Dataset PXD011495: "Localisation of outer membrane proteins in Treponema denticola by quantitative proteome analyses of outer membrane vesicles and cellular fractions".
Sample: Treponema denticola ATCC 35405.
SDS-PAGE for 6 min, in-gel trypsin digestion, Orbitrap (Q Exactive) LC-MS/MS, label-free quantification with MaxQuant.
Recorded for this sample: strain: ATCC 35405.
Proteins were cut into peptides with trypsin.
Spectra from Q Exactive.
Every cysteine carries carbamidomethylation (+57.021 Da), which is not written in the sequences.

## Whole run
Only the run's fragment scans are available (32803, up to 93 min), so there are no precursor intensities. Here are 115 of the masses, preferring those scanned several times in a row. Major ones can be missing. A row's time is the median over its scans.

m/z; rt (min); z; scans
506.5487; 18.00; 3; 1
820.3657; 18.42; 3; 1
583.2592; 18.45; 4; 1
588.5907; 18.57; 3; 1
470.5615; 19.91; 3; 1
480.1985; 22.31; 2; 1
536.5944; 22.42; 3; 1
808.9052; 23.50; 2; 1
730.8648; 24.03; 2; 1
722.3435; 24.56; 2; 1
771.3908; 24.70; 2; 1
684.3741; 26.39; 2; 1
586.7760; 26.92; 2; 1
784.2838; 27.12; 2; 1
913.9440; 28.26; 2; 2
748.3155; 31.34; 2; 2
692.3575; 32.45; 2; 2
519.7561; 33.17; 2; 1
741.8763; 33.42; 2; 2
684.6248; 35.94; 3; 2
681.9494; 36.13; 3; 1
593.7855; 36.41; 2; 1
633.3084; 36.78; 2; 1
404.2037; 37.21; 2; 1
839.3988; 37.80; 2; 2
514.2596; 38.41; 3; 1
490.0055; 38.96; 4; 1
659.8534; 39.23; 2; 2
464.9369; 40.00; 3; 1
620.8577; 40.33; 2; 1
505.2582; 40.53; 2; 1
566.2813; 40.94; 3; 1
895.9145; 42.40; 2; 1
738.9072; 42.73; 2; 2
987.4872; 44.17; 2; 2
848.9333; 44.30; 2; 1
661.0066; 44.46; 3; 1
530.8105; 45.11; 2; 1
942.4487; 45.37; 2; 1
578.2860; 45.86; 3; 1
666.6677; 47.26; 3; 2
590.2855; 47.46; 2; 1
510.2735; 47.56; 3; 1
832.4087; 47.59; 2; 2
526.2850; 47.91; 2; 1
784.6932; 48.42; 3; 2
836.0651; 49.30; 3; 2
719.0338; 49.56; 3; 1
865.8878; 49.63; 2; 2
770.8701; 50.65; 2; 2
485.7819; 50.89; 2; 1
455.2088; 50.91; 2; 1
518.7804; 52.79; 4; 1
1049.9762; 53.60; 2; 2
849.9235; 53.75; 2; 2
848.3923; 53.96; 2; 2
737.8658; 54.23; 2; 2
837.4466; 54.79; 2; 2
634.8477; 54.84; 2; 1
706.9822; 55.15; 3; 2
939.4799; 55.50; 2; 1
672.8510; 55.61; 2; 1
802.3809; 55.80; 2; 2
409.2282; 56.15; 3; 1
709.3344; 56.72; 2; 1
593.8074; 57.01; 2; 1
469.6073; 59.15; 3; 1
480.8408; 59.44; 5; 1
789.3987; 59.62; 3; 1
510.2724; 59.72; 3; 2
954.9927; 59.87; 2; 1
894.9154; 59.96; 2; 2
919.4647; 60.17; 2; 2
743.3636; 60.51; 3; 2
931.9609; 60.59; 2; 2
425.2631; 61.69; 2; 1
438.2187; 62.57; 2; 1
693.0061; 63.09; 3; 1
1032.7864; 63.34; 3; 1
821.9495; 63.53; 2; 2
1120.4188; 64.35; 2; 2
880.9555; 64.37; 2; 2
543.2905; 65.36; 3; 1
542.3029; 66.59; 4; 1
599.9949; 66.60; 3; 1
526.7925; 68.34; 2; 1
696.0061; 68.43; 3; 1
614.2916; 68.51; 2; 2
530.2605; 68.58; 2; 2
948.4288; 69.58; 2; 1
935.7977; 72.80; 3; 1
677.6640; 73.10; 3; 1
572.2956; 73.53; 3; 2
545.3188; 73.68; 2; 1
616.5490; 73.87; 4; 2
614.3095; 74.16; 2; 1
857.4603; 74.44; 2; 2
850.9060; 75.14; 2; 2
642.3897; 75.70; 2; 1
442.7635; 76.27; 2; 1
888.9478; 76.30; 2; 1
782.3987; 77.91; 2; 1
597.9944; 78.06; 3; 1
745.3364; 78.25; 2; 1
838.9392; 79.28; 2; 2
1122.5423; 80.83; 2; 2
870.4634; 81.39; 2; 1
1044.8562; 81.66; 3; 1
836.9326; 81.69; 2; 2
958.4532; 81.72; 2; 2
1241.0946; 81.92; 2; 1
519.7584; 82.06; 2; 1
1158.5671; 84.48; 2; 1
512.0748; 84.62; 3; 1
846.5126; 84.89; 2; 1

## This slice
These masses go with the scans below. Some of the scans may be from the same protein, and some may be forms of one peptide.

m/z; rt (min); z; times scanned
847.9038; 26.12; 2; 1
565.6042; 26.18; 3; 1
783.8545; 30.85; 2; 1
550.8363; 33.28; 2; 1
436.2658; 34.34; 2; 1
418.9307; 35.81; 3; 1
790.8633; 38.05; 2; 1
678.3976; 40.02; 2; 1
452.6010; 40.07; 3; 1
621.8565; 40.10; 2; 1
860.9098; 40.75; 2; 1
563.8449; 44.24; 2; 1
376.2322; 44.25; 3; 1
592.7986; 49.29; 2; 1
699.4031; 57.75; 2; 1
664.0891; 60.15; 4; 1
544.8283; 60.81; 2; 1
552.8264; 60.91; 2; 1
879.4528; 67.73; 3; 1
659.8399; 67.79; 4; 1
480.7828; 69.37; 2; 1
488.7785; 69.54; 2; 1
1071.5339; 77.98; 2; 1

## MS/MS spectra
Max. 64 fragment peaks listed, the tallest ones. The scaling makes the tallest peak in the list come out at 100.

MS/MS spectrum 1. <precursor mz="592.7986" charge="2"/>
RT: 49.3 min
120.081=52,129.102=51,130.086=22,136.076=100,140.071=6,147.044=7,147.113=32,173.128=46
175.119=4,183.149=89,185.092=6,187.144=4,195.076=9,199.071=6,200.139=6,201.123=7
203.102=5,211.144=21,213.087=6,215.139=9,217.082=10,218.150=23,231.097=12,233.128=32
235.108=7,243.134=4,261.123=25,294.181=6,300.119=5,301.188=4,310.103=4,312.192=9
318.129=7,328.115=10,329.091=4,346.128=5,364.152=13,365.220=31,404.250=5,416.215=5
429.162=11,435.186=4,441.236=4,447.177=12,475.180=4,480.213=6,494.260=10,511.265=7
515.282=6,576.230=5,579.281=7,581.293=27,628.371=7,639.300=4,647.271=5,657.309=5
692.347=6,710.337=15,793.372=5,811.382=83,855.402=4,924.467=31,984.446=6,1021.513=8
Peptide: YPITESEFAK (0.90)
Protein: peptidylprolyl isomerase (TDE_1658, Q73M52)
Peak identities:
ion	m/z
imm. Y	136.076
internal PI-CO	183.149
y7	811.382
imm. F	120.081
y1-H2O	129.102
a2	233.128
y1	147.113
y8	924.467
y3	365.220
y5	581.293
b2	261.123
y2	218.150
y1-NH3	130.086
internal PI	211.144
y6	710.337
internal SEF	364.152
internal TE	231.097
y4	494.260
internal ES	217.082
internal IT	215.139
internal PIT	312.192
y9	1021.513
y9++	511.265
y2-NH3	201.123
internal TES	318.129
internal PIT-H2O	294.181
y2-H2O	200.139
internal ES-H2O	199.071
internal TE-H2O	213.087
internal TE-CO	203.102
internal TES-H2O	300.119
y7-H2O	793.372
internal PITESE	657.309
internal PITE	441.236
internal SEFA	435.186
internal IT-CO	187.144

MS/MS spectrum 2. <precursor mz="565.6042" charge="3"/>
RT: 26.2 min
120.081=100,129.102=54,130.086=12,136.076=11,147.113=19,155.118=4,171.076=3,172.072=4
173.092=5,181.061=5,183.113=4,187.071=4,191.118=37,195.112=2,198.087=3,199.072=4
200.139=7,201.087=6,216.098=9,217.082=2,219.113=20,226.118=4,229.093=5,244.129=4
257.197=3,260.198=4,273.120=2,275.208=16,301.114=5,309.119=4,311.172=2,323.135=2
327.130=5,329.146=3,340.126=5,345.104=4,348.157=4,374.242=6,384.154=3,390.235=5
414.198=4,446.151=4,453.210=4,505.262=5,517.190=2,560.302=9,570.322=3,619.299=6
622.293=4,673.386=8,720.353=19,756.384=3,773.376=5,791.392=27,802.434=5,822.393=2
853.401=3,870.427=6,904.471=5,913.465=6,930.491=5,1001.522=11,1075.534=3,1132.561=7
Peptide: FAESQGGNIATNDDKK (0.99)
Protein: peptidylprolyl isomerase (TDE_1658, Q73M52)
Peak identities:
ion	m/z
imm. F	120.081
y1-H2O	129.102
a2	191.118
y7	791.392
b2	219.113
y6	720.353
y1	147.113
y2	275.208
y1-NH3	130.086
internal SQ	216.098
y11	1132.561
y5	619.299
internal AE	201.087
y3	390.235
internal GGN	229.093
internal AT	173.092
y4	505.262
y8	904.471
y7-H2O	773.376
internal GN	172.072
internal ES-H2O	199.072
y4-H2O++	244.129
internal NDD	345.104
b3	348.157
internal TNDD	446.151
internal SQ-H2O	198.087
y10	1075.534
y2-H2O	257.197
internal ES	217.082
internal SQG	273.120

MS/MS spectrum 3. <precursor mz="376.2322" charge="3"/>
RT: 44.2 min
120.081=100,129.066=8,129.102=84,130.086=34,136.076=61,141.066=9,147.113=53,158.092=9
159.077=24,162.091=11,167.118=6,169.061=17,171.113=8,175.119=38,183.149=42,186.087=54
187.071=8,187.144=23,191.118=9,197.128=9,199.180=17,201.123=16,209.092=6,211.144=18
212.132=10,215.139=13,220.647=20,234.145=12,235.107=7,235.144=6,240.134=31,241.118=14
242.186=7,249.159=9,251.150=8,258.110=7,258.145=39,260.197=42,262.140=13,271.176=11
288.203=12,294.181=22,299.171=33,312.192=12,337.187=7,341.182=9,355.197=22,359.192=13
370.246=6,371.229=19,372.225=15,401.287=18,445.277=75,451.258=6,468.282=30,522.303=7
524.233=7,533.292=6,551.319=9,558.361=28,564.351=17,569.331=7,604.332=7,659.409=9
Peptide: KEPITLGQLK (0.99)
Protein: peptidylprolyl isomerase (TDE_1658, Q73M52)
Peak identities:
ion	m/z
y1-H2O	129.102
y4	445.277
y1	147.113
y2	260.197
b2	258.145
y1-NH3	130.086
internal LGQ	299.171
b2-H2O	240.134
b4	468.282
y5	558.361
internal PIT-H2O	294.181
b3	355.197
y3-NH3	371.229
b2-NH3	241.118
internal PIT	312.192
y6	659.409
b5-H2O	551.319
b5	569.331
b3-H2O	337.187
y2-H2O	242.186
b4-NH3	451.258
y3-H2O	370.246

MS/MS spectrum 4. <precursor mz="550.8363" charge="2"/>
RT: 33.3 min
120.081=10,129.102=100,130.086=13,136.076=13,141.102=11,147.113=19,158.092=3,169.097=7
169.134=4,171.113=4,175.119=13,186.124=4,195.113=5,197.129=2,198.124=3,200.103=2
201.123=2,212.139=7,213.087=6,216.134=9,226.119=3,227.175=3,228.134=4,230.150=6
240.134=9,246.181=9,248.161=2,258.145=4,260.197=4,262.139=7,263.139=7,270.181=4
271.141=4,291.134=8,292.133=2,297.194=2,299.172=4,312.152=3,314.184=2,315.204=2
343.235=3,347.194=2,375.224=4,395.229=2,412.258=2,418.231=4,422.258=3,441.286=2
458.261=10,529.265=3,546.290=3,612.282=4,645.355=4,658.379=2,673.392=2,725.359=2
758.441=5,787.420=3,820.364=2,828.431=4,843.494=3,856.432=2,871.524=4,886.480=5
Peptide: TKLLVQAAEK (0.99)
Protein: peptidylprolyl isomerase (TDE_1658, Q73M52)
Peak identities:
ion	m/z
y1-H2O	129.102
y1	147.113
y1-NH3	130.086
b2-H2O	212.139
b2	230.150
y7	758.441
y8	871.524
y4	418.231
y2-H2O	258.145
y6	645.355
y5	546.290
b3	343.235
y5-NH3	529.265
y3	347.194
Looks chimeric with: SKVESLPDVK, charge 2, m/z 551.31; its peaks: b2 216.134, y2 246.181, b3 315.204, y4 458.261, y6 658.379, y7 787.420

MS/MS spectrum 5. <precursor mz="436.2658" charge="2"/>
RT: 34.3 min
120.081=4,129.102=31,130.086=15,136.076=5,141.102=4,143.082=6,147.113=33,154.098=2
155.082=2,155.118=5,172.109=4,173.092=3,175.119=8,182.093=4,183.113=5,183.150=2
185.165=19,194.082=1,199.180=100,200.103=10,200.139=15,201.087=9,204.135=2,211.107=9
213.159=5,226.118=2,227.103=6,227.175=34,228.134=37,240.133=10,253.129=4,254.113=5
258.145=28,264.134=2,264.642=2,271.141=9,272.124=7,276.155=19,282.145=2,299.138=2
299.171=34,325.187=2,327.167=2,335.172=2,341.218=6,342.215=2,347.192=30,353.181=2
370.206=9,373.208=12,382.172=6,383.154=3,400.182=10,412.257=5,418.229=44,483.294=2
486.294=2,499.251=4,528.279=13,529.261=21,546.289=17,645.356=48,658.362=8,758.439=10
Relative to scan 4, the neutral mass is about 229.14 Da lighter. The peaks in common include that scan's y1, y3, y4, y5, y6 and y7.
Peptide: LLVQAAEK (0.99)
Protein: peptidylprolyl isomerase (TDE_1658, Q73M52)
Peak identities:
ion	m/z
a2	199.180
y6	645.356
y4	418.229
internal VQ	228.134
internal VQA	299.171
b2	227.175
y1	147.113
y1-H2O	129.102
y3	347.192
y2-H2O	258.145
y5-NH3	529.261
internal LV-CO	185.165
y2	276.155
y5	546.289
internal VQ-CO	200.139
y1-NH3	130.086
y5-H2O	528.279
internal QA	200.103
internal QAAE	400.182
y7	758.439
internal AE	201.087
internal VQAA	370.206
internal QAA	271.141
internal AAE	272.124
internal LVQ	341.218
internal AA	143.082
internal LVQA	412.257
internal AAE-H2O	254.113
internal LV	213.159
internal QA-CO	172.109
internal AE-CO	173.092
y5-H2O++	264.642

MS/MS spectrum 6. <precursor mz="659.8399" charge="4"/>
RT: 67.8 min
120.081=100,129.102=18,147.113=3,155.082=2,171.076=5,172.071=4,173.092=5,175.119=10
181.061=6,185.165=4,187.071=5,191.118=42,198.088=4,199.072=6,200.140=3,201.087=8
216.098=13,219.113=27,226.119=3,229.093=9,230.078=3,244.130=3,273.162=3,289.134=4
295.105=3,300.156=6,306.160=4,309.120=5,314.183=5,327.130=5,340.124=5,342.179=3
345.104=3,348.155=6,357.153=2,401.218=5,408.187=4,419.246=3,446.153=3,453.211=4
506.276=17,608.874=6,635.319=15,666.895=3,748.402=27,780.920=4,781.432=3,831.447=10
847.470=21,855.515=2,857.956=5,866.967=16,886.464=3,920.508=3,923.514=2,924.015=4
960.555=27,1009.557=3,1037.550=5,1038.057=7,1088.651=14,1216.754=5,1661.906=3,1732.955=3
Against scan 2, the neutral mass is about 941.54 Da heavier. The peaks in common include that scan's b2 and b3. Shifted by that mass: scan 2's y1 to 1088.651 (y9 here), y2 to 1216.754 (y10 here), y6 to 1661.906 (y14 here).
Peptide: FAESQGGNIATNDDKKLVLESLMR (0.99)
Protein: peptidylprolyl isomerase (TDE_1658, Q73M52)
Peak identities:
ion	m/z
imm. F	120.081
a2	191.118
y6	748.402
y8	960.555
b2	219.113
y7	847.470
y4	506.276
y15++	866.967
y5	635.319
y9	1088.651
internal SQ	216.098
y1	175.119
y14++	831.447
internal GGN	229.093
internal AE	201.087
y19++ iso1	1038.057
b3	348.155
y10++	608.874
internal AT	173.092
y10	1216.754
y19++	1037.550
y15-H2O++	857.956
internal GN	172.071
internal SQ-H2O	198.088
y16++ iso1	924.015
y2	306.160
y13++	780.920
y2-NH3	289.134
internal DK	244.130
y14	1661.906
internal NDD	345.104
internal TNDD	446.153
internal ND	230.078
internal GGNI	342.179
y3	419.246
y16++	923.514
internal QGGN	357.153
internal AT-H2O	155.082

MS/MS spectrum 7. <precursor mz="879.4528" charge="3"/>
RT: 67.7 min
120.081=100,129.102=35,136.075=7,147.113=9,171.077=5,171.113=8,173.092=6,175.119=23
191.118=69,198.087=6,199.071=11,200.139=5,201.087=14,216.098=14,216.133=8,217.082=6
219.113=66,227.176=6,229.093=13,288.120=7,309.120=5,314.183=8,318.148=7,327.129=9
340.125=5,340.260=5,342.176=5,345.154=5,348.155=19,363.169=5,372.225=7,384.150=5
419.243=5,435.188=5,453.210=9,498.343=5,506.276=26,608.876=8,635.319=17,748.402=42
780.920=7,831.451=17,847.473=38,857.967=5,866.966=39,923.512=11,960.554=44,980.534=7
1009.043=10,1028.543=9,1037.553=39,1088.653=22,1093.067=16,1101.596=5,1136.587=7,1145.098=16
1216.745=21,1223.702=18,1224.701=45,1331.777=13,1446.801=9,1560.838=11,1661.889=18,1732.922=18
The same neutral mass as scan 6, in a different charge state and at about the same time. Shared peaks include scan 6's y10, y10++, y13++, y14, y14++, y15++, y16++ and y19++.
Peptide: FAESQGGNIATNDDKKLVLESLMR (0.99)
Protein: peptidylprolyl isomerase (TDE_1658, Q73M52)
Peak identities:
ion	m/z
imm. F	120.081
a2	191.118
b2	219.113
y8	960.554
y6	748.402
y15++	866.966
y19++	1037.553
y7	847.473
y4	506.276
y1	175.119
y9	1088.653
y10	1216.745
b3	348.155
y14	1661.889
y15	1732.922
y5	635.319
y14++	831.451
y20-NH3++	1093.067
y21++	1145.098
internal SQ	216.098
internal AE	201.087
internal GGN	229.093
y11	1331.777
y13	1560.838
y16++	923.512
internal ES-H2O	199.071
y18++	1009.043
y19-H2O++	1028.543
y12	1446.801
y10++	608.876
internal DKK	372.225
y21-NH3++	1136.587
y13++	780.920
internal AES	288.120
y17++	980.534
internal SQ-H2O	198.087
internal AT	173.092
internal ES	217.082
y15-H2O++	857.967
b4	435.188
y3	419.243
internal GGNI	342.176

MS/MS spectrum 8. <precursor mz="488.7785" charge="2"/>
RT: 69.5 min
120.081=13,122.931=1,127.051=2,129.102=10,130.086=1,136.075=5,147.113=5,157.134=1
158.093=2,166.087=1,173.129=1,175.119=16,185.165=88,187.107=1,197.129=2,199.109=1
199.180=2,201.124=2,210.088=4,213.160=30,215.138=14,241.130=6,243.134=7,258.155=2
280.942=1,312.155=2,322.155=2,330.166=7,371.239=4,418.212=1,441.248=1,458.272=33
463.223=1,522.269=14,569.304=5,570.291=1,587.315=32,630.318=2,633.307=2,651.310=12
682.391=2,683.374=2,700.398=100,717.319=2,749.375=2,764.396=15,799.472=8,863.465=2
Peptide: LVLESLM[Oxidation]R (0.99)
Protein: peptidylprolyl isomerase (TDE_1658, Q73M52)
Peak identities:
ion	m/z
y6-CH4SO	700.398
a2	185.165
y4-CH4SO	458.272
y5-CH4SO	587.315
b2	213.160
y1	175.119
y6	764.396
y4	522.269
y5	651.310
y7-CH4SO	799.472
internal LES	330.166
y3-CH4SO	371.239
y2	322.155
y1-NH3	158.093
y2-CH4SO	258.155
internal LES-H2O	312.155
y5-H2O	633.307
y7	863.465
y3-NH3	418.212

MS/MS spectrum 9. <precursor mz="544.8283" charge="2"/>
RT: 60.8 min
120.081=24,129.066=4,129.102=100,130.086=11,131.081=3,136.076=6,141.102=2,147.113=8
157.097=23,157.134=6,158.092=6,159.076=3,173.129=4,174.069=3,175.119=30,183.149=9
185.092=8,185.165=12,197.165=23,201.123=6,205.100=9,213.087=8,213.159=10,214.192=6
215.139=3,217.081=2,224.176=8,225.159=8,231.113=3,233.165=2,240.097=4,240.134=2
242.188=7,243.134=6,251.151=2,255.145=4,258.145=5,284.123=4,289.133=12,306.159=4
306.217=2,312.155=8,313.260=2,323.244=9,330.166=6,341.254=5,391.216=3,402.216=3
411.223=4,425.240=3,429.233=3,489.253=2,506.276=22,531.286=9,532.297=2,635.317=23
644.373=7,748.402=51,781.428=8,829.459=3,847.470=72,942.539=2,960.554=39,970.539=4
Compared with scan 6, this peptide measures about 1547.69 Da lighter. Shared peaks include that scan's y1, y2, y4, y5, y6, y7 and y8.
Peptide: KLVLESLMR (0.99)
Protein: peptidylprolyl isomerase (TDE_1658, Q73M52)
Peak identities:
ion	m/z
y7	847.470
y6	748.402
y8	960.554
y1	175.119
y5	635.317
y4	506.276
internal LV-CO	185.165
y2-NH3	289.133
internal LV	213.159
b3-H2O	323.244
b2-NH3	225.159
b2-H2O	224.176
internal LES-H2O	312.155
b2	242.188
y1-NH3	158.092
internal LE	243.134
a2	214.192
internal LES	330.166
internal SL	201.123
b3	341.254
internal SL-CO	173.129
y2	306.159
y7-H2O	829.459
internal VLES	429.233
y3-NH3	402.216
internal LE-CO	215.139
a3	313.260
internal ES	217.081
y4-NH3	489.253
y8-H2O	942.539

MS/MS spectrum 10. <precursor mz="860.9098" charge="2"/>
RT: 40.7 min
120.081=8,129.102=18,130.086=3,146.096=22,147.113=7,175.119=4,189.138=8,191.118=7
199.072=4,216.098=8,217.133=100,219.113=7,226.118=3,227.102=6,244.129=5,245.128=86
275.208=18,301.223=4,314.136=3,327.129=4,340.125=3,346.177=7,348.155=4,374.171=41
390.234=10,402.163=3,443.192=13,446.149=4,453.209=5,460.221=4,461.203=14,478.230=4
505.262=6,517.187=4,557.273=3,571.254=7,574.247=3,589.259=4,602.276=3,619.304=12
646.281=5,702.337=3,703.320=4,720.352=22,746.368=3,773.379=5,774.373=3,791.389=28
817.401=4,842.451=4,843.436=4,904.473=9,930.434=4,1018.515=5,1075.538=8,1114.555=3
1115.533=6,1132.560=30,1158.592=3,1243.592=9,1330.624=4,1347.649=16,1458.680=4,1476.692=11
Compared with scan 2, this peptide measures about 26.01 Da heavier. Shared peaks include scan 2's y3, y4, y5, y6, y7, y8, y10 and y11. Shifted by that mass: scan 2's b2 to 245.128, b3 to 374.171.
Peptide: [Delta:H(2)C(2)]-FAESQGGNIATNDDKK (0.90)
Protein: peptidylprolyl isomerase (TDE_1658, Q73M52)
Peak identities:
ion	m/z
a2	217.133
b2	245.128
b3	374.171
y11	1132.560
y7	791.389
a1	146.096
y6	720.352
y1-H2O	129.102
y2	275.208
y13	1347.649
b4	461.203
b4-H2O	443.192
y5	619.304
y14	1476.692
y3	390.234
y12-NH3	1243.592
y8	904.473
imm. F	120.081
y10	1075.538
internal SQ	216.098
b5-H2O	571.254
y1	147.113
a3	346.177
y4	505.262
y11-NH3	1115.533
b6	646.281
y9	1018.515
y7-H2O	773.379
internal DK	244.129
y13-NH3	1330.624
y14-H2O	1458.680
internal TNDD	446.149
b9	930.434
b5	589.259
y6-NH3	703.320
y11-H2O	1114.555
y5-NH3	602.276
y15++	774.373
y1-NH3	130.086
y6-H2O	702.337
internal ESQG	402.163

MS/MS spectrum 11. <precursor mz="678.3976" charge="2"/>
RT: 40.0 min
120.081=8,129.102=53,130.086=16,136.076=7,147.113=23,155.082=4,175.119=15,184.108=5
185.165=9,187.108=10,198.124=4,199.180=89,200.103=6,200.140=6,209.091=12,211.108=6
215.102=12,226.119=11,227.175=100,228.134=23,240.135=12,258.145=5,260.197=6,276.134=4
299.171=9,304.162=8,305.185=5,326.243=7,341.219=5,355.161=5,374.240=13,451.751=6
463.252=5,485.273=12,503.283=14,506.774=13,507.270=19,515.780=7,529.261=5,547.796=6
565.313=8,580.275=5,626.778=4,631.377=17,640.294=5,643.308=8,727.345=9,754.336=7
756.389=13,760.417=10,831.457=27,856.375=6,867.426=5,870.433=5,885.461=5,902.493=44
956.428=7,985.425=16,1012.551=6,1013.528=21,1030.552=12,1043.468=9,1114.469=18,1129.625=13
Compared with scan 5, this peptide measures about 484.26 Da heavier. Recurring here: scan 5's b2 and y1. Moved by the same mass: that scan's y2 to 760.417 (y6 here), y3 to 831.457 (y7 here), y4 to 902.493 (y8 here), y5 to 1030.552 (y9 here), y6 to 1129.625 (y10 here).
Peptide: LLVQAAEKENIK (0.99)
Protein: peptidylprolyl isomerase (TDE_1658, Q73M52)
Peak identities:
ion	m/z
b2	227.175
a2	199.180
y1-H2O	129.102
y8	902.493
y7	831.457
internal VQ	228.134
y1	147.113
y9-NH3	1013.528
y9-NH3++	507.270
y5	631.377
y1-NH3	130.086
y4	503.283
y10	1129.625
y9-H2O++	506.774
y3	374.240
y9	1030.552
y4-H2O	485.273
internal EK-H2O	240.135
y6	760.417
internal VQA	299.171
y10++	565.313
b3	326.243
y9++	515.780
y9-H2O	1012.551
internal VQ-CO	200.140
y8++	451.751
internal QA	200.103
y2	260.197
internal EK	258.145
internal LVQ	341.219
y8-NH3	885.461

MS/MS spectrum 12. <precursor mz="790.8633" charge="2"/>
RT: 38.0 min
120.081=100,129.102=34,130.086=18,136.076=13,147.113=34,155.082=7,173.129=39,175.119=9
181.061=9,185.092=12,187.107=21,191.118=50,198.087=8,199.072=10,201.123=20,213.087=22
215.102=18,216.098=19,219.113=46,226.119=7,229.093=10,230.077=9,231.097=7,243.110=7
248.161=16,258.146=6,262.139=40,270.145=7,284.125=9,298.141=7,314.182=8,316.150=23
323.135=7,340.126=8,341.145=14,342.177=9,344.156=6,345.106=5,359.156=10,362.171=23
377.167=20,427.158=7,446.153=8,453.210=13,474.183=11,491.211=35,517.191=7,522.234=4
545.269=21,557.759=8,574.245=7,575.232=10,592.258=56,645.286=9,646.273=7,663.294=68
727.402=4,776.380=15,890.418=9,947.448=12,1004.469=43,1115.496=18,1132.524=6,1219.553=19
Peptide: FAE[Methyl]SQGGNIATNDDK (0.90)
Protein: peptidylprolyl isomerase (TDE_1658, Q73M52)
Peak identities:
ion	m/z
imm. F	120.081
y6	663.294
y5	592.258
a2	191.118
b2	219.113
y10	1004.469
y2	262.139
y4	491.211
y1	147.113
y1-H2O	129.102
b3	362.171
internal E[Methyl]S-H2O	213.087
internal AE[Methyl]-CO	187.107
y3	377.167
internal SQ	216.098
y12	1219.553
internal AE[Methyl]	215.102
y11-NH3	1115.496
y1-NH3	130.086
y7	776.380
y9	947.448
y4-NH3	474.183
y5-NH3	575.232
internal GGN	229.093
y3-H2O	359.156
y6-H2O	645.286
y8	890.418
internal ND	230.077
internal GGNI	342.177
internal SQ-H2O	198.087
internal TNDD	446.153
y11-H2O++	557.759
y6-NH3	646.273
y5-H2O	574.245
internal QGG	243.110
internal E[Methyl]S	231.097
y11	1132.524
internal NDD	345.106

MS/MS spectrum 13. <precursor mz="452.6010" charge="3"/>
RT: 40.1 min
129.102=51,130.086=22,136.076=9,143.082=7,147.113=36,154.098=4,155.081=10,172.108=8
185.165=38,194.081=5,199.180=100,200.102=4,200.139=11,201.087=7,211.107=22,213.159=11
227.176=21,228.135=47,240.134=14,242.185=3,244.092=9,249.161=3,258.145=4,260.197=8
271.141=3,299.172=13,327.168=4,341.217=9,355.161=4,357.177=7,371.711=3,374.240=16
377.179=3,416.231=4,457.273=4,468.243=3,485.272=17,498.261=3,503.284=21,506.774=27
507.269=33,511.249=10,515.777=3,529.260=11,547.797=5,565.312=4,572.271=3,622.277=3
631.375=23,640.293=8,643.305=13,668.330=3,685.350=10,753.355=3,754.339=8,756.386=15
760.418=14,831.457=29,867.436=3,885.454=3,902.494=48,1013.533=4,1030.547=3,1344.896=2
Same neutral mass as scan 11, in a different charge state and at about the same time. Recurring here: scan 11's y4, y5, y6, y7, y8, y9, y9++ and y10++.
Peptide: LLVQAAEKENIK (0.99)
Protein: peptidylprolyl isomerase (TDE_1658, Q73M52)
Peak identities:
ion	m/z
a2	199.180
y1-H2O	129.102
y8	902.494
internal VQ	228.135
internal LV-CO	185.165
y1	147.113
y9-NH3++	507.269
y7	831.457
y9-H2O++	506.774
y5	631.375
y1-NH3	130.086
b2	227.176
y4	503.284
y4-H2O	485.272
y3	374.240
internal EK-H2O	240.134
y6	760.418
internal VQA	299.172
internal VQ-CO	200.139
internal LV	213.159
internal LVQ	341.217
internal EN	244.092
y2	260.197
internal QA-CO	172.108
internal AA	143.082
internal AE	201.087
internal ENI	357.177
internal EK	258.145
internal QA	200.102
y9-NH3	1013.533
y10++	565.312
y7++	416.231
y6-H2O++	371.711
y9	1030.547
y9++	515.777
y2-H2O	242.185
internal QAA	271.141

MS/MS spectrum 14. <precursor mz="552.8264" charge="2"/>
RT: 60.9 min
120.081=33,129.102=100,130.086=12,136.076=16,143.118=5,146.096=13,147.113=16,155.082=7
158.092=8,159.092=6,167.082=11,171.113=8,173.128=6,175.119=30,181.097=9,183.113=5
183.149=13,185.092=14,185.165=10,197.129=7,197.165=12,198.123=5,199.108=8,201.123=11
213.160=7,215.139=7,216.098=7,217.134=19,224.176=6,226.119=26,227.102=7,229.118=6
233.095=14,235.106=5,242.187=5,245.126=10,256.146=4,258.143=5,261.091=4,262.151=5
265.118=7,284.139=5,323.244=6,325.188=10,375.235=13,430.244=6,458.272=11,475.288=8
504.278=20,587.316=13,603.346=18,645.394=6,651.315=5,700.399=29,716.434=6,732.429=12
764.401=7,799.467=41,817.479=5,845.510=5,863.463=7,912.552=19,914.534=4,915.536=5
Against scan 9, this peptide measures about 16.00 Da heavier. Recurring here: that scan's b2 and y1. Shifted by that mass: that scan's y5 to 651.315, y6 to 764.401, y7 to 863.463.
Peptide: KLVLESLM[Oxidation]R (0.90)
Protein: peptidylprolyl isomerase (TDE_1658, Q73M52)
Peak identities:
ion	m/z
y7-CH4SO	799.467
y1	175.119
y6-CH4SO	700.399
y8-CH4SO	912.552
y5-CH4SO	587.316
y4-CH4SO	458.272
y1-NH3	158.092
y7	863.463
y6	764.401
b2-H2O	224.176
b3-H2O	323.244
b2	242.187
y5	651.315
Looks chimeric with: EMLSGLSQLK, charge 2, m/z 553.30; its peaks: y1 147.113, b2 261.091, y4 475.288, y6 645.394, y7 732.429, y8 845.510

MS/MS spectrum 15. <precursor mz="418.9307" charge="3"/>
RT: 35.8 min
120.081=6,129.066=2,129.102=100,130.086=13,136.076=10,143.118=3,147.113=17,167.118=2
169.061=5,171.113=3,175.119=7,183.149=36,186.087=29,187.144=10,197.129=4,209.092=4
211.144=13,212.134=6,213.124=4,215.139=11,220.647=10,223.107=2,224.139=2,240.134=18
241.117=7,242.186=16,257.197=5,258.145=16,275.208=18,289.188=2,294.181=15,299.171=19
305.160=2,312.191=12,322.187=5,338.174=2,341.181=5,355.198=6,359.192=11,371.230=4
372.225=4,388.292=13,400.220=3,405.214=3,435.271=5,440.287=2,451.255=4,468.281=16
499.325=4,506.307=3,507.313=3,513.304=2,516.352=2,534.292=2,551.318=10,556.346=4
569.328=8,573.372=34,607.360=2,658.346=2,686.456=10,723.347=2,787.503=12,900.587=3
Compared with scan 3, this peptide measures about 128.10 Da heavier. The peaks in common include scan 3's b2, b3, b4, b5 and y1. Moved by the same mass: that scan's y2 to 388.292 (y3 here), y4 to 573.372 (y5 here), y5 to 686.456 (y6 here), y6 to 787.503 (y7 here).
Peptide: KEPITLGQLKK (0.99)
Protein: peptidylprolyl isomerase (TDE_1658, Q73M52)
Peak identities:
ion	m/z
y1-H2O	129.102
y5	573.372
internal LGQ	299.171
y2	275.208
b2-H2O	240.134
y1	147.113
b2	258.145
b4	468.281
internal PIT-H2O	294.181
y3	388.292
y1-NH3	130.086
internal PIT	312.191
y7	787.503
b5-H2O	551.318
y6	686.456
b5	569.328
b2-NH3	241.117
b3	355.198
y2-H2O	257.197
b4-NH3	451.255
y9++	499.325
y5-NH3	556.346
internal TLGQ	400.220
y8	900.587
a4	440.287
y4	516.352
b3-NH3	338.174

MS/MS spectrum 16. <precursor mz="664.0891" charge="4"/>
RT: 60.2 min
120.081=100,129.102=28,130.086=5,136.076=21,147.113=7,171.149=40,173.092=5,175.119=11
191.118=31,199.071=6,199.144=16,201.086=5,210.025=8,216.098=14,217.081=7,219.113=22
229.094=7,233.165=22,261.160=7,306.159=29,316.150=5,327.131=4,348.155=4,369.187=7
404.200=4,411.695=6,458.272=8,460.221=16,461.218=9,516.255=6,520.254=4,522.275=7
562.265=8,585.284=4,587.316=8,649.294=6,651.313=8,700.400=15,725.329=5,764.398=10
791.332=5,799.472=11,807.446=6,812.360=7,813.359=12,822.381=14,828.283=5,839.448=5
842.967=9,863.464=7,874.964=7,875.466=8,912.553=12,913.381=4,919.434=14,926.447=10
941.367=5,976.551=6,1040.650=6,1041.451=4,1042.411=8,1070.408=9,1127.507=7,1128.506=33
Peptide: FAESQGGNIATNDDKKLVLESLM[Oxidation]R via the M+1 peak (0.90)
Protein: peptidylprolyl isomerase (TDE_1658, Q73M52)
Peak identities:
ion	m/z
imm. F	120.081
a2	191.118
b2	219.113
y6-CH4SO	700.400
y8-CH4SO	912.553
y1	175.119
y7-CH4SO	799.472
y6	764.398
y15-CH4SO++	842.967
y4-CH4SO	458.272
y5-CH4SO	587.316
y15++ iso1	875.466
y5	651.313
internal GGN	229.094
y7	863.464
y4	522.275
y15++	874.964
y8	976.551
y9-CH4SO	1040.650
y14-CH4SO++	807.446
y14++	839.448
b8	791.332
b3	348.155

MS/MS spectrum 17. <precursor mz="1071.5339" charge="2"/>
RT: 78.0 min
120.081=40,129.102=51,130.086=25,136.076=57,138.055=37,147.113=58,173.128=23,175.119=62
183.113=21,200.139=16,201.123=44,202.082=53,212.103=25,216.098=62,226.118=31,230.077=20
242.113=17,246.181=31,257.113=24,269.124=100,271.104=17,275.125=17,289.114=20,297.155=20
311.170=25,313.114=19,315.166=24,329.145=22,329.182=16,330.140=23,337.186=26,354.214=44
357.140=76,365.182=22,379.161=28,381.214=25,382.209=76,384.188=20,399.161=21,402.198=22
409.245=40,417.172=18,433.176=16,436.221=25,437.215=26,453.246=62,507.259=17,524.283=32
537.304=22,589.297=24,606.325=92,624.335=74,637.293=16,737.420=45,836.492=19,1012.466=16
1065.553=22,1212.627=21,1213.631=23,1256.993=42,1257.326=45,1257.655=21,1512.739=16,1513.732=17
Peptide: ISNSQVDNAFNDVLSQYVK via the M+1 peak (0.98)
Protein: peptidylprolyl isomerase (TDE_1658, Q73M52)
Peak identities:
ion	m/z
y5-H2O	606.325
y5	624.335
y1	147.113
imm. Y	136.076
y1-H2O	129.102
y6	737.420
b2	201.123
imm. F	120.081
y3	409.245
y9-H2O++	524.283
y2	246.181
internal SQY	379.161
internal LSQ-H2O	311.170
y1-NH3	130.086
b3	315.166
y10 iso1	1213.631
internal NSQ	330.140
a2	173.128
internal VDN	329.145
y4	537.304
b4	402.198
y9	1065.553
y10	1212.627
b2-H2O	183.113
b3-H2O	297.155
internal SNS	289.114
b4-H2O	384.188
y7	836.492
internal SNSQ	417.172
internal SNS-H2O	271.104
y13 iso1	1513.732
y13	1512.739
internal LSQ	329.182

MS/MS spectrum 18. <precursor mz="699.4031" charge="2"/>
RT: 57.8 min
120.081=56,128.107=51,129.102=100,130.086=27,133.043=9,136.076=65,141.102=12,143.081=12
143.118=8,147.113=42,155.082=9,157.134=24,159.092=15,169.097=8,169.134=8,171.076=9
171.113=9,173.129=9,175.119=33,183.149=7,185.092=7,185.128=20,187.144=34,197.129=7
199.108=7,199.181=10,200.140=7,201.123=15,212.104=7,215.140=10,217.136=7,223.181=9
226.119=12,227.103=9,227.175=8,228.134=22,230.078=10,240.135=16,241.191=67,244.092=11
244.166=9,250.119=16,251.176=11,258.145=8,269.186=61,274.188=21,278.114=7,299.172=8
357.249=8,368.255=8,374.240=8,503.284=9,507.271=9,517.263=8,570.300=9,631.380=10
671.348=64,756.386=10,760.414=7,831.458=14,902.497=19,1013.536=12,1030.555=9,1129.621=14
Compared with scan 13, this peptide measures about 42.01 Da heavier. The peaks in common include that scan's y1, y3, y4, y5, y6, y7, y8 and y9. Shifted by that mass: that scan's b2 to 269.186.
Peptide: [Acetyl]-LLVQAAEKENIK (0.60) or none of these (0.40)
Protein: peptidylprolyl isomerase (TDE_1658, Q73M52), if the peptide is right
Peak identities:
ion	m/z
y1-H2O	129.102
a2	241.191
b2	269.186
a1	128.107
y1	147.113
y1-NH3	130.086
y8	902.497
y7	831.458
y10	1129.621
y9-NH3	1013.536
b2-H2O	251.176
y5	631.380
y9	1030.555
y9-NH3++	507.271
y4	503.284
internal VQA	299.172
y3	374.240
b3	368.255
y6	760.414

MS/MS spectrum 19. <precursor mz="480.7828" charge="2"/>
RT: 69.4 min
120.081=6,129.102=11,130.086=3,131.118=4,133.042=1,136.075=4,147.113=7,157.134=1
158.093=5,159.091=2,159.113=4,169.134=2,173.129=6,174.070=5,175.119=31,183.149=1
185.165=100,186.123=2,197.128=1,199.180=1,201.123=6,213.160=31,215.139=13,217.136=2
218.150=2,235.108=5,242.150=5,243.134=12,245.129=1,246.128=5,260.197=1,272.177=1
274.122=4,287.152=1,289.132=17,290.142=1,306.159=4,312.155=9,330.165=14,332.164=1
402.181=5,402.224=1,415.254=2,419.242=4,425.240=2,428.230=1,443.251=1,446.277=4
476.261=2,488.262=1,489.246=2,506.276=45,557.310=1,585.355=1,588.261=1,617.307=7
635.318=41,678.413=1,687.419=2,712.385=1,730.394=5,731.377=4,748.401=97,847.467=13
Relative to scan 8, the neutral mass is about 15.99 Da lighter. Shared peaks include that scan's b2 and y1. Moved by the same mass: that scan's y2 to 306.159, y4 to 506.276, y5 to 635.318, y6 to 748.401, y7 to 847.467.
Peptide: LVLESLMR (0.99)
Protein: peptidylprolyl isomerase (TDE_1658, Q73M52)
Peak identities:
ion	m/z
a2	185.165
y6	748.401
y4	506.276
y5	635.318
y1	175.119
b2	213.160
y2-NH3	289.132
internal LES	330.165
y7	847.467
internal LE-CO	215.139
internal LE	243.134
internal LES-H2O	312.155
y5-H2O	617.307
internal SL-CO	173.129
internal SL	201.123
y1-NH3	158.093
y6-H2O	730.394
y2	306.159
y6-NH3	731.377
y3	419.242
y4-NH3	489.246
y4-NH3++	245.129
internal SLM	332.164
y4-H2O	488.262
internal LESL	443.251

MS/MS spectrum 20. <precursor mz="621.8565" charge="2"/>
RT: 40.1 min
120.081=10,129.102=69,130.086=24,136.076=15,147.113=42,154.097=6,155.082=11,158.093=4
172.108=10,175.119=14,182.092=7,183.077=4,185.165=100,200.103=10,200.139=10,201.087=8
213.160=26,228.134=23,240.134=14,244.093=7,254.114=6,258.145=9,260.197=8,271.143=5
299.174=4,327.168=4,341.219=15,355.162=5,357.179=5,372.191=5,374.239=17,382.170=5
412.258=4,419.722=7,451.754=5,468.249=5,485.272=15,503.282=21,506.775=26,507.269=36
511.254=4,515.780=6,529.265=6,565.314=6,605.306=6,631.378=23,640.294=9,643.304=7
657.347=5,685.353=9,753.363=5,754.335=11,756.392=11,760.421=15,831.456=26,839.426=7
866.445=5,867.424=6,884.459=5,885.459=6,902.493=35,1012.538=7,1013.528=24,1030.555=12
Compared with scan 11, this peptide measures about 113.08 Da lighter. The peaks in common include scan 11's y5, y6, y7, y8, y8++, y9, y9++ and y10++. Shifted by that mass: scan 11's b3 to 213.160 (b2 here).
Peptide: LVQAAEKENIK (0.99)
Protein: peptidylprolyl isomerase (TDE_1658, Q73M52)
Peak identities:
ion	m/z
a2	185.165
y1-H2O	129.102
y1	147.113
y9-NH3++	507.269
y8	902.493
y9-H2O++	506.775
b2	213.160
y7	831.456
y1-NH3	130.086
y9-NH3	1013.528
internal VQ	228.134
y5	631.378
y4	503.282
y3	374.239
y4-H2O	485.272
y6	760.421
b3	341.219
internal EK-H2O	240.134
y9	1030.555
internal QA-CO	172.108
internal VQ-CO	200.139
internal QA	200.103
internal EK	258.145
y2	260.197
internal AE	201.087
internal EN	244.093
y9-H2O	1012.538
y8-NH3	885.459
y9++	515.780
y10++	565.314
internal QAA	271.143
internal ENI	357.179
y8++	451.754
internal KEN	372.191
internal VQA	299.174
b4	412.258
internal AE-H2O	183.077

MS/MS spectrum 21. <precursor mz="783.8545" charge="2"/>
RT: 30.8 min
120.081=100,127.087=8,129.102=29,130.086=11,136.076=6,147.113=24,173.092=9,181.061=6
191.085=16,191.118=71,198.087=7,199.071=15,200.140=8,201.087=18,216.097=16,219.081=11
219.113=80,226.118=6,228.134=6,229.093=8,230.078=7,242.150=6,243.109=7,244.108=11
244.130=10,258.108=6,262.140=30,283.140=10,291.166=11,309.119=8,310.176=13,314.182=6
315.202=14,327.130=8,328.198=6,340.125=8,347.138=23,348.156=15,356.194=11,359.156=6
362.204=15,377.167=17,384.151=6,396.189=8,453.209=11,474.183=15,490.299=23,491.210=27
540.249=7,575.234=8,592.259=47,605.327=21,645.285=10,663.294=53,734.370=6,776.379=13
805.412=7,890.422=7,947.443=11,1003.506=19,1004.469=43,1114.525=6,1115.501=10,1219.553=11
Relative to scan 12, this peptide measures about 14.02 Da lighter. Shared peaks include that scan's y4, y5, y6, y7, y8, y9, y10 and y12. Moved by the same mass: that scan's b3 to 348.156.
Peptide: FAESQGGNIATNDDK (0.99)
Protein: peptidylprolyl isomerase (TDE_1658, Q73M52)
Peak identities:
ion	m/z
imm. F	120.081
b2	219.113
a2	191.118
y6	663.294
y5	592.259
y10	1004.469
y2	262.140
y1-H2O	129.102
y4	491.210
y1	147.113
internal AE	201.087
y3	377.167
internal SQ	216.097
b3	348.156
y4-NH3	474.183
y7	776.379
y1-NH3	130.086
internal GNIA	356.194
y9	947.443
y12	1219.553
y2-H2O	244.130
y11-NH3	1115.501
y6-H2O	645.285
internal AT	173.092
y5-NH3	575.234
internal NI-CO	200.140
internal GGN	229.093
internal ND	230.078
y8	890.422
internal SQ-H2O	198.087
internal QGG	243.109
y3-H2O	359.156
internal NI	228.134

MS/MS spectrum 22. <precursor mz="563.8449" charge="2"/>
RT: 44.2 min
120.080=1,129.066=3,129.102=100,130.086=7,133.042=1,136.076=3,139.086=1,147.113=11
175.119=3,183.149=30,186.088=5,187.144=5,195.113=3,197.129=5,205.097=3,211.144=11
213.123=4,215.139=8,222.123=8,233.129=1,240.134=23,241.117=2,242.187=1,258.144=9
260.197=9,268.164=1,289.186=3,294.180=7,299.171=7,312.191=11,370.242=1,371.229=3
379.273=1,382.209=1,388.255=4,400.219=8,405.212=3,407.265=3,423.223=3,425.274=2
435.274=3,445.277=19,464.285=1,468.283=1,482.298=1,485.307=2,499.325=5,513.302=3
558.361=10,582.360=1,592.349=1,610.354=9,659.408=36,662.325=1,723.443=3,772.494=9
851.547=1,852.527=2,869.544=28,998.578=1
Same neutral mass as scan 3, in a different charge state and at about the same time. Shared peaks include that scan's b2, b4, y1, y2, y4, y5 and y6.
Peptide: KEPITLGQLK (0.99)
Protein: peptidylprolyl isomerase (TDE_1658, Q73M52)
Peak identities:
ion	m/z
y1-H2O	129.102
y6	659.408
y8	869.544
b2-H2O	240.134
y4	445.277
internal PIT	312.191
y1	147.113
y5	558.361
y7	772.494
internal PITLGQ	610.354
y2	260.197
b2	258.144
internal TLGQ	400.219
y1-NH3	130.086
internal LGQ	299.171
internal PIT-H2O	294.180
y3	388.255
y3-NH3	371.229
y8++	435.274
internal PITL	425.274
b2-NH3	241.117
y8-NH3	852.527
y3-H2O	370.242
y2-H2O	242.187
b4	468.283
y9	998.578
internal PITLG	482.298

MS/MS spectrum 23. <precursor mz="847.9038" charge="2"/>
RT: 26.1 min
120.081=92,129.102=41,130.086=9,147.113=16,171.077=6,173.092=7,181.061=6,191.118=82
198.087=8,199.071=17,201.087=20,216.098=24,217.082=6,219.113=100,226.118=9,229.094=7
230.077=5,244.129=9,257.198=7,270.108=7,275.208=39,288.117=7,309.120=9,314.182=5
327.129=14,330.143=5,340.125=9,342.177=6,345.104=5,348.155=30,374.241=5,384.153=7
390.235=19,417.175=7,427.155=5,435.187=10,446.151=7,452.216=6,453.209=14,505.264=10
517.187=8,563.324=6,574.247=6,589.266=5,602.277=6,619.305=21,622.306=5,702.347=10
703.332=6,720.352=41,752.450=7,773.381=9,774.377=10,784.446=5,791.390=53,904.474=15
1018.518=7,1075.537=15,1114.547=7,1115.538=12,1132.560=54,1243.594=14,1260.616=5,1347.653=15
The same neutral mass as scan 2, in a different charge state and at about the same time. The peaks in common include scan 2's y3, y4, y5, y6, y7, y8, y10 and y11.
Peptide: FAESQGGNIATNDDKK (0.99)
Protein: peptidylprolyl isomerase (TDE_1658, Q73M52)
Peak identities:
ion	m/z
b2	219.113
imm. F	120.081
a2	191.118
y11	1132.560
y7	791.390
y6	720.352
y1-H2O	129.102
y2	275.208
b3	348.155
internal SQ	216.098
y5	619.305
internal AE	201.087
y3	390.235
internal ES-H2O	199.071
y1	147.113
y8	904.474
y13	1347.653
y10	1075.537
y12-NH3	1243.594
y11-NH3	1115.538
y4	505.264
b4	435.187
y6-H2O	702.347
y7-H2O	773.381
y1-NH3	130.086
internal DK	244.129
internal SQ-H2O	198.087
internal AES	288.117
internal TNDD	446.151
internal GGN	229.094
y2-H2O	257.198
y11-H2O	1114.547
b4-H2O	417.175
internal AT	173.092
y9	1018.518
internal AES-H2O	270.108
y5-NH3	602.277
y6-NH3	703.332
internal ES	217.082
internal GGNI	342.177
b3-H2O	330.143
y12	1260.616
internal ND	230.077
internal NDD	345.104

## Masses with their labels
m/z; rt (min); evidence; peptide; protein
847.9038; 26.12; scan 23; FAESQGGNIATNDDKK; peptidylprolyl isomerase (Q73M52)
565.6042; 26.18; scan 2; FAESQGGNIATNDDKK; peptidylprolyl isomerase (Q73M52)
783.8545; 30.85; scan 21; FAESQGGNIATNDDK; peptidylprolyl isomerase (Q73M52)
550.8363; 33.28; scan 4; TKLLVQAAEK; peptidylprolyl isomerase (Q73M52)
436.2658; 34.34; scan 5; LLVQAAEK; peptidylprolyl isomerase (Q73M52)
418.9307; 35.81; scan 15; KEPITLGQLKK; peptidylprolyl isomerase (Q73M52)
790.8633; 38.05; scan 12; FAE[Methyl]SQGGNIATNDDK; peptidylprolyl isomerase (Q73M52)
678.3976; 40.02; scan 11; LLVQAAEKENIK; peptidylprolyl isomerase (Q73M52)
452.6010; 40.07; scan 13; LLVQAAEKENIK; peptidylprolyl isomerase (Q73M52)
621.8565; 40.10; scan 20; LVQAAEKENIK; peptidylprolyl isomerase (Q73M52)
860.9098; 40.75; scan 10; [Delta:H(2)C(2)]-FAESQGGNIATNDDKK; peptidylprolyl isomerase (Q73M52)
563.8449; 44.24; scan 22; KEPITLGQLK; peptidylprolyl isomerase (Q73M52)
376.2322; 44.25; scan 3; KEPITLGQLK; peptidylprolyl isomerase (Q73M52)
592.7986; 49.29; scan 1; YPITESEFAK; peptidylprolyl isomerase (Q73M52)
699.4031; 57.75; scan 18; [Acetyl]-LLVQAAEKENIK (uncertain); peptidylprolyl isomerase (Q73M52), if the peptide is right
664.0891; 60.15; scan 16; FAESQGGNIATNDDKKLVLESLM[Oxidation]R via the M+1 peak; peptidylprolyl isomerase (Q73M52)
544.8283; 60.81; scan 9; KLVLESLMR; peptidylprolyl isomerase (Q73M52)
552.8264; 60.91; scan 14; KLVLESLM[Oxidation]R; peptidylprolyl isomerase (Q73M52)
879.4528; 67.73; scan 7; FAESQGGNIATNDDKKLVLESLMR; peptidylprolyl isomerase (Q73M52)
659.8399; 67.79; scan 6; FAESQGGNIATNDDKKLVLESLMR; peptidylprolyl isomerase (Q73M52)
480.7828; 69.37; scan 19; LVLESLMR; peptidylprolyl isomerase (Q73M52)
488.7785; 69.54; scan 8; LVLESLM[Oxidation]R; peptidylprolyl isomerase (Q73M52)
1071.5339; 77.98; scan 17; ISNSQVDNAFNDVLSQYVK via the M+1 peak; peptidylprolyl isomerase (Q73M52)

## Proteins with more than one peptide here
- Scans 1, 2, 3, 4, 5, 6, 7, 8, 9, 10, 11, 12, 13, 14, 15, 16, 17, 19, 20, 21, 22 and 23: 13 peptides of peptidylprolyl isomerase (TDE_1658, Q73M52). These scans cover residues 35-45 and 49-115 of its 358 residues. Scan 18 may belong here too.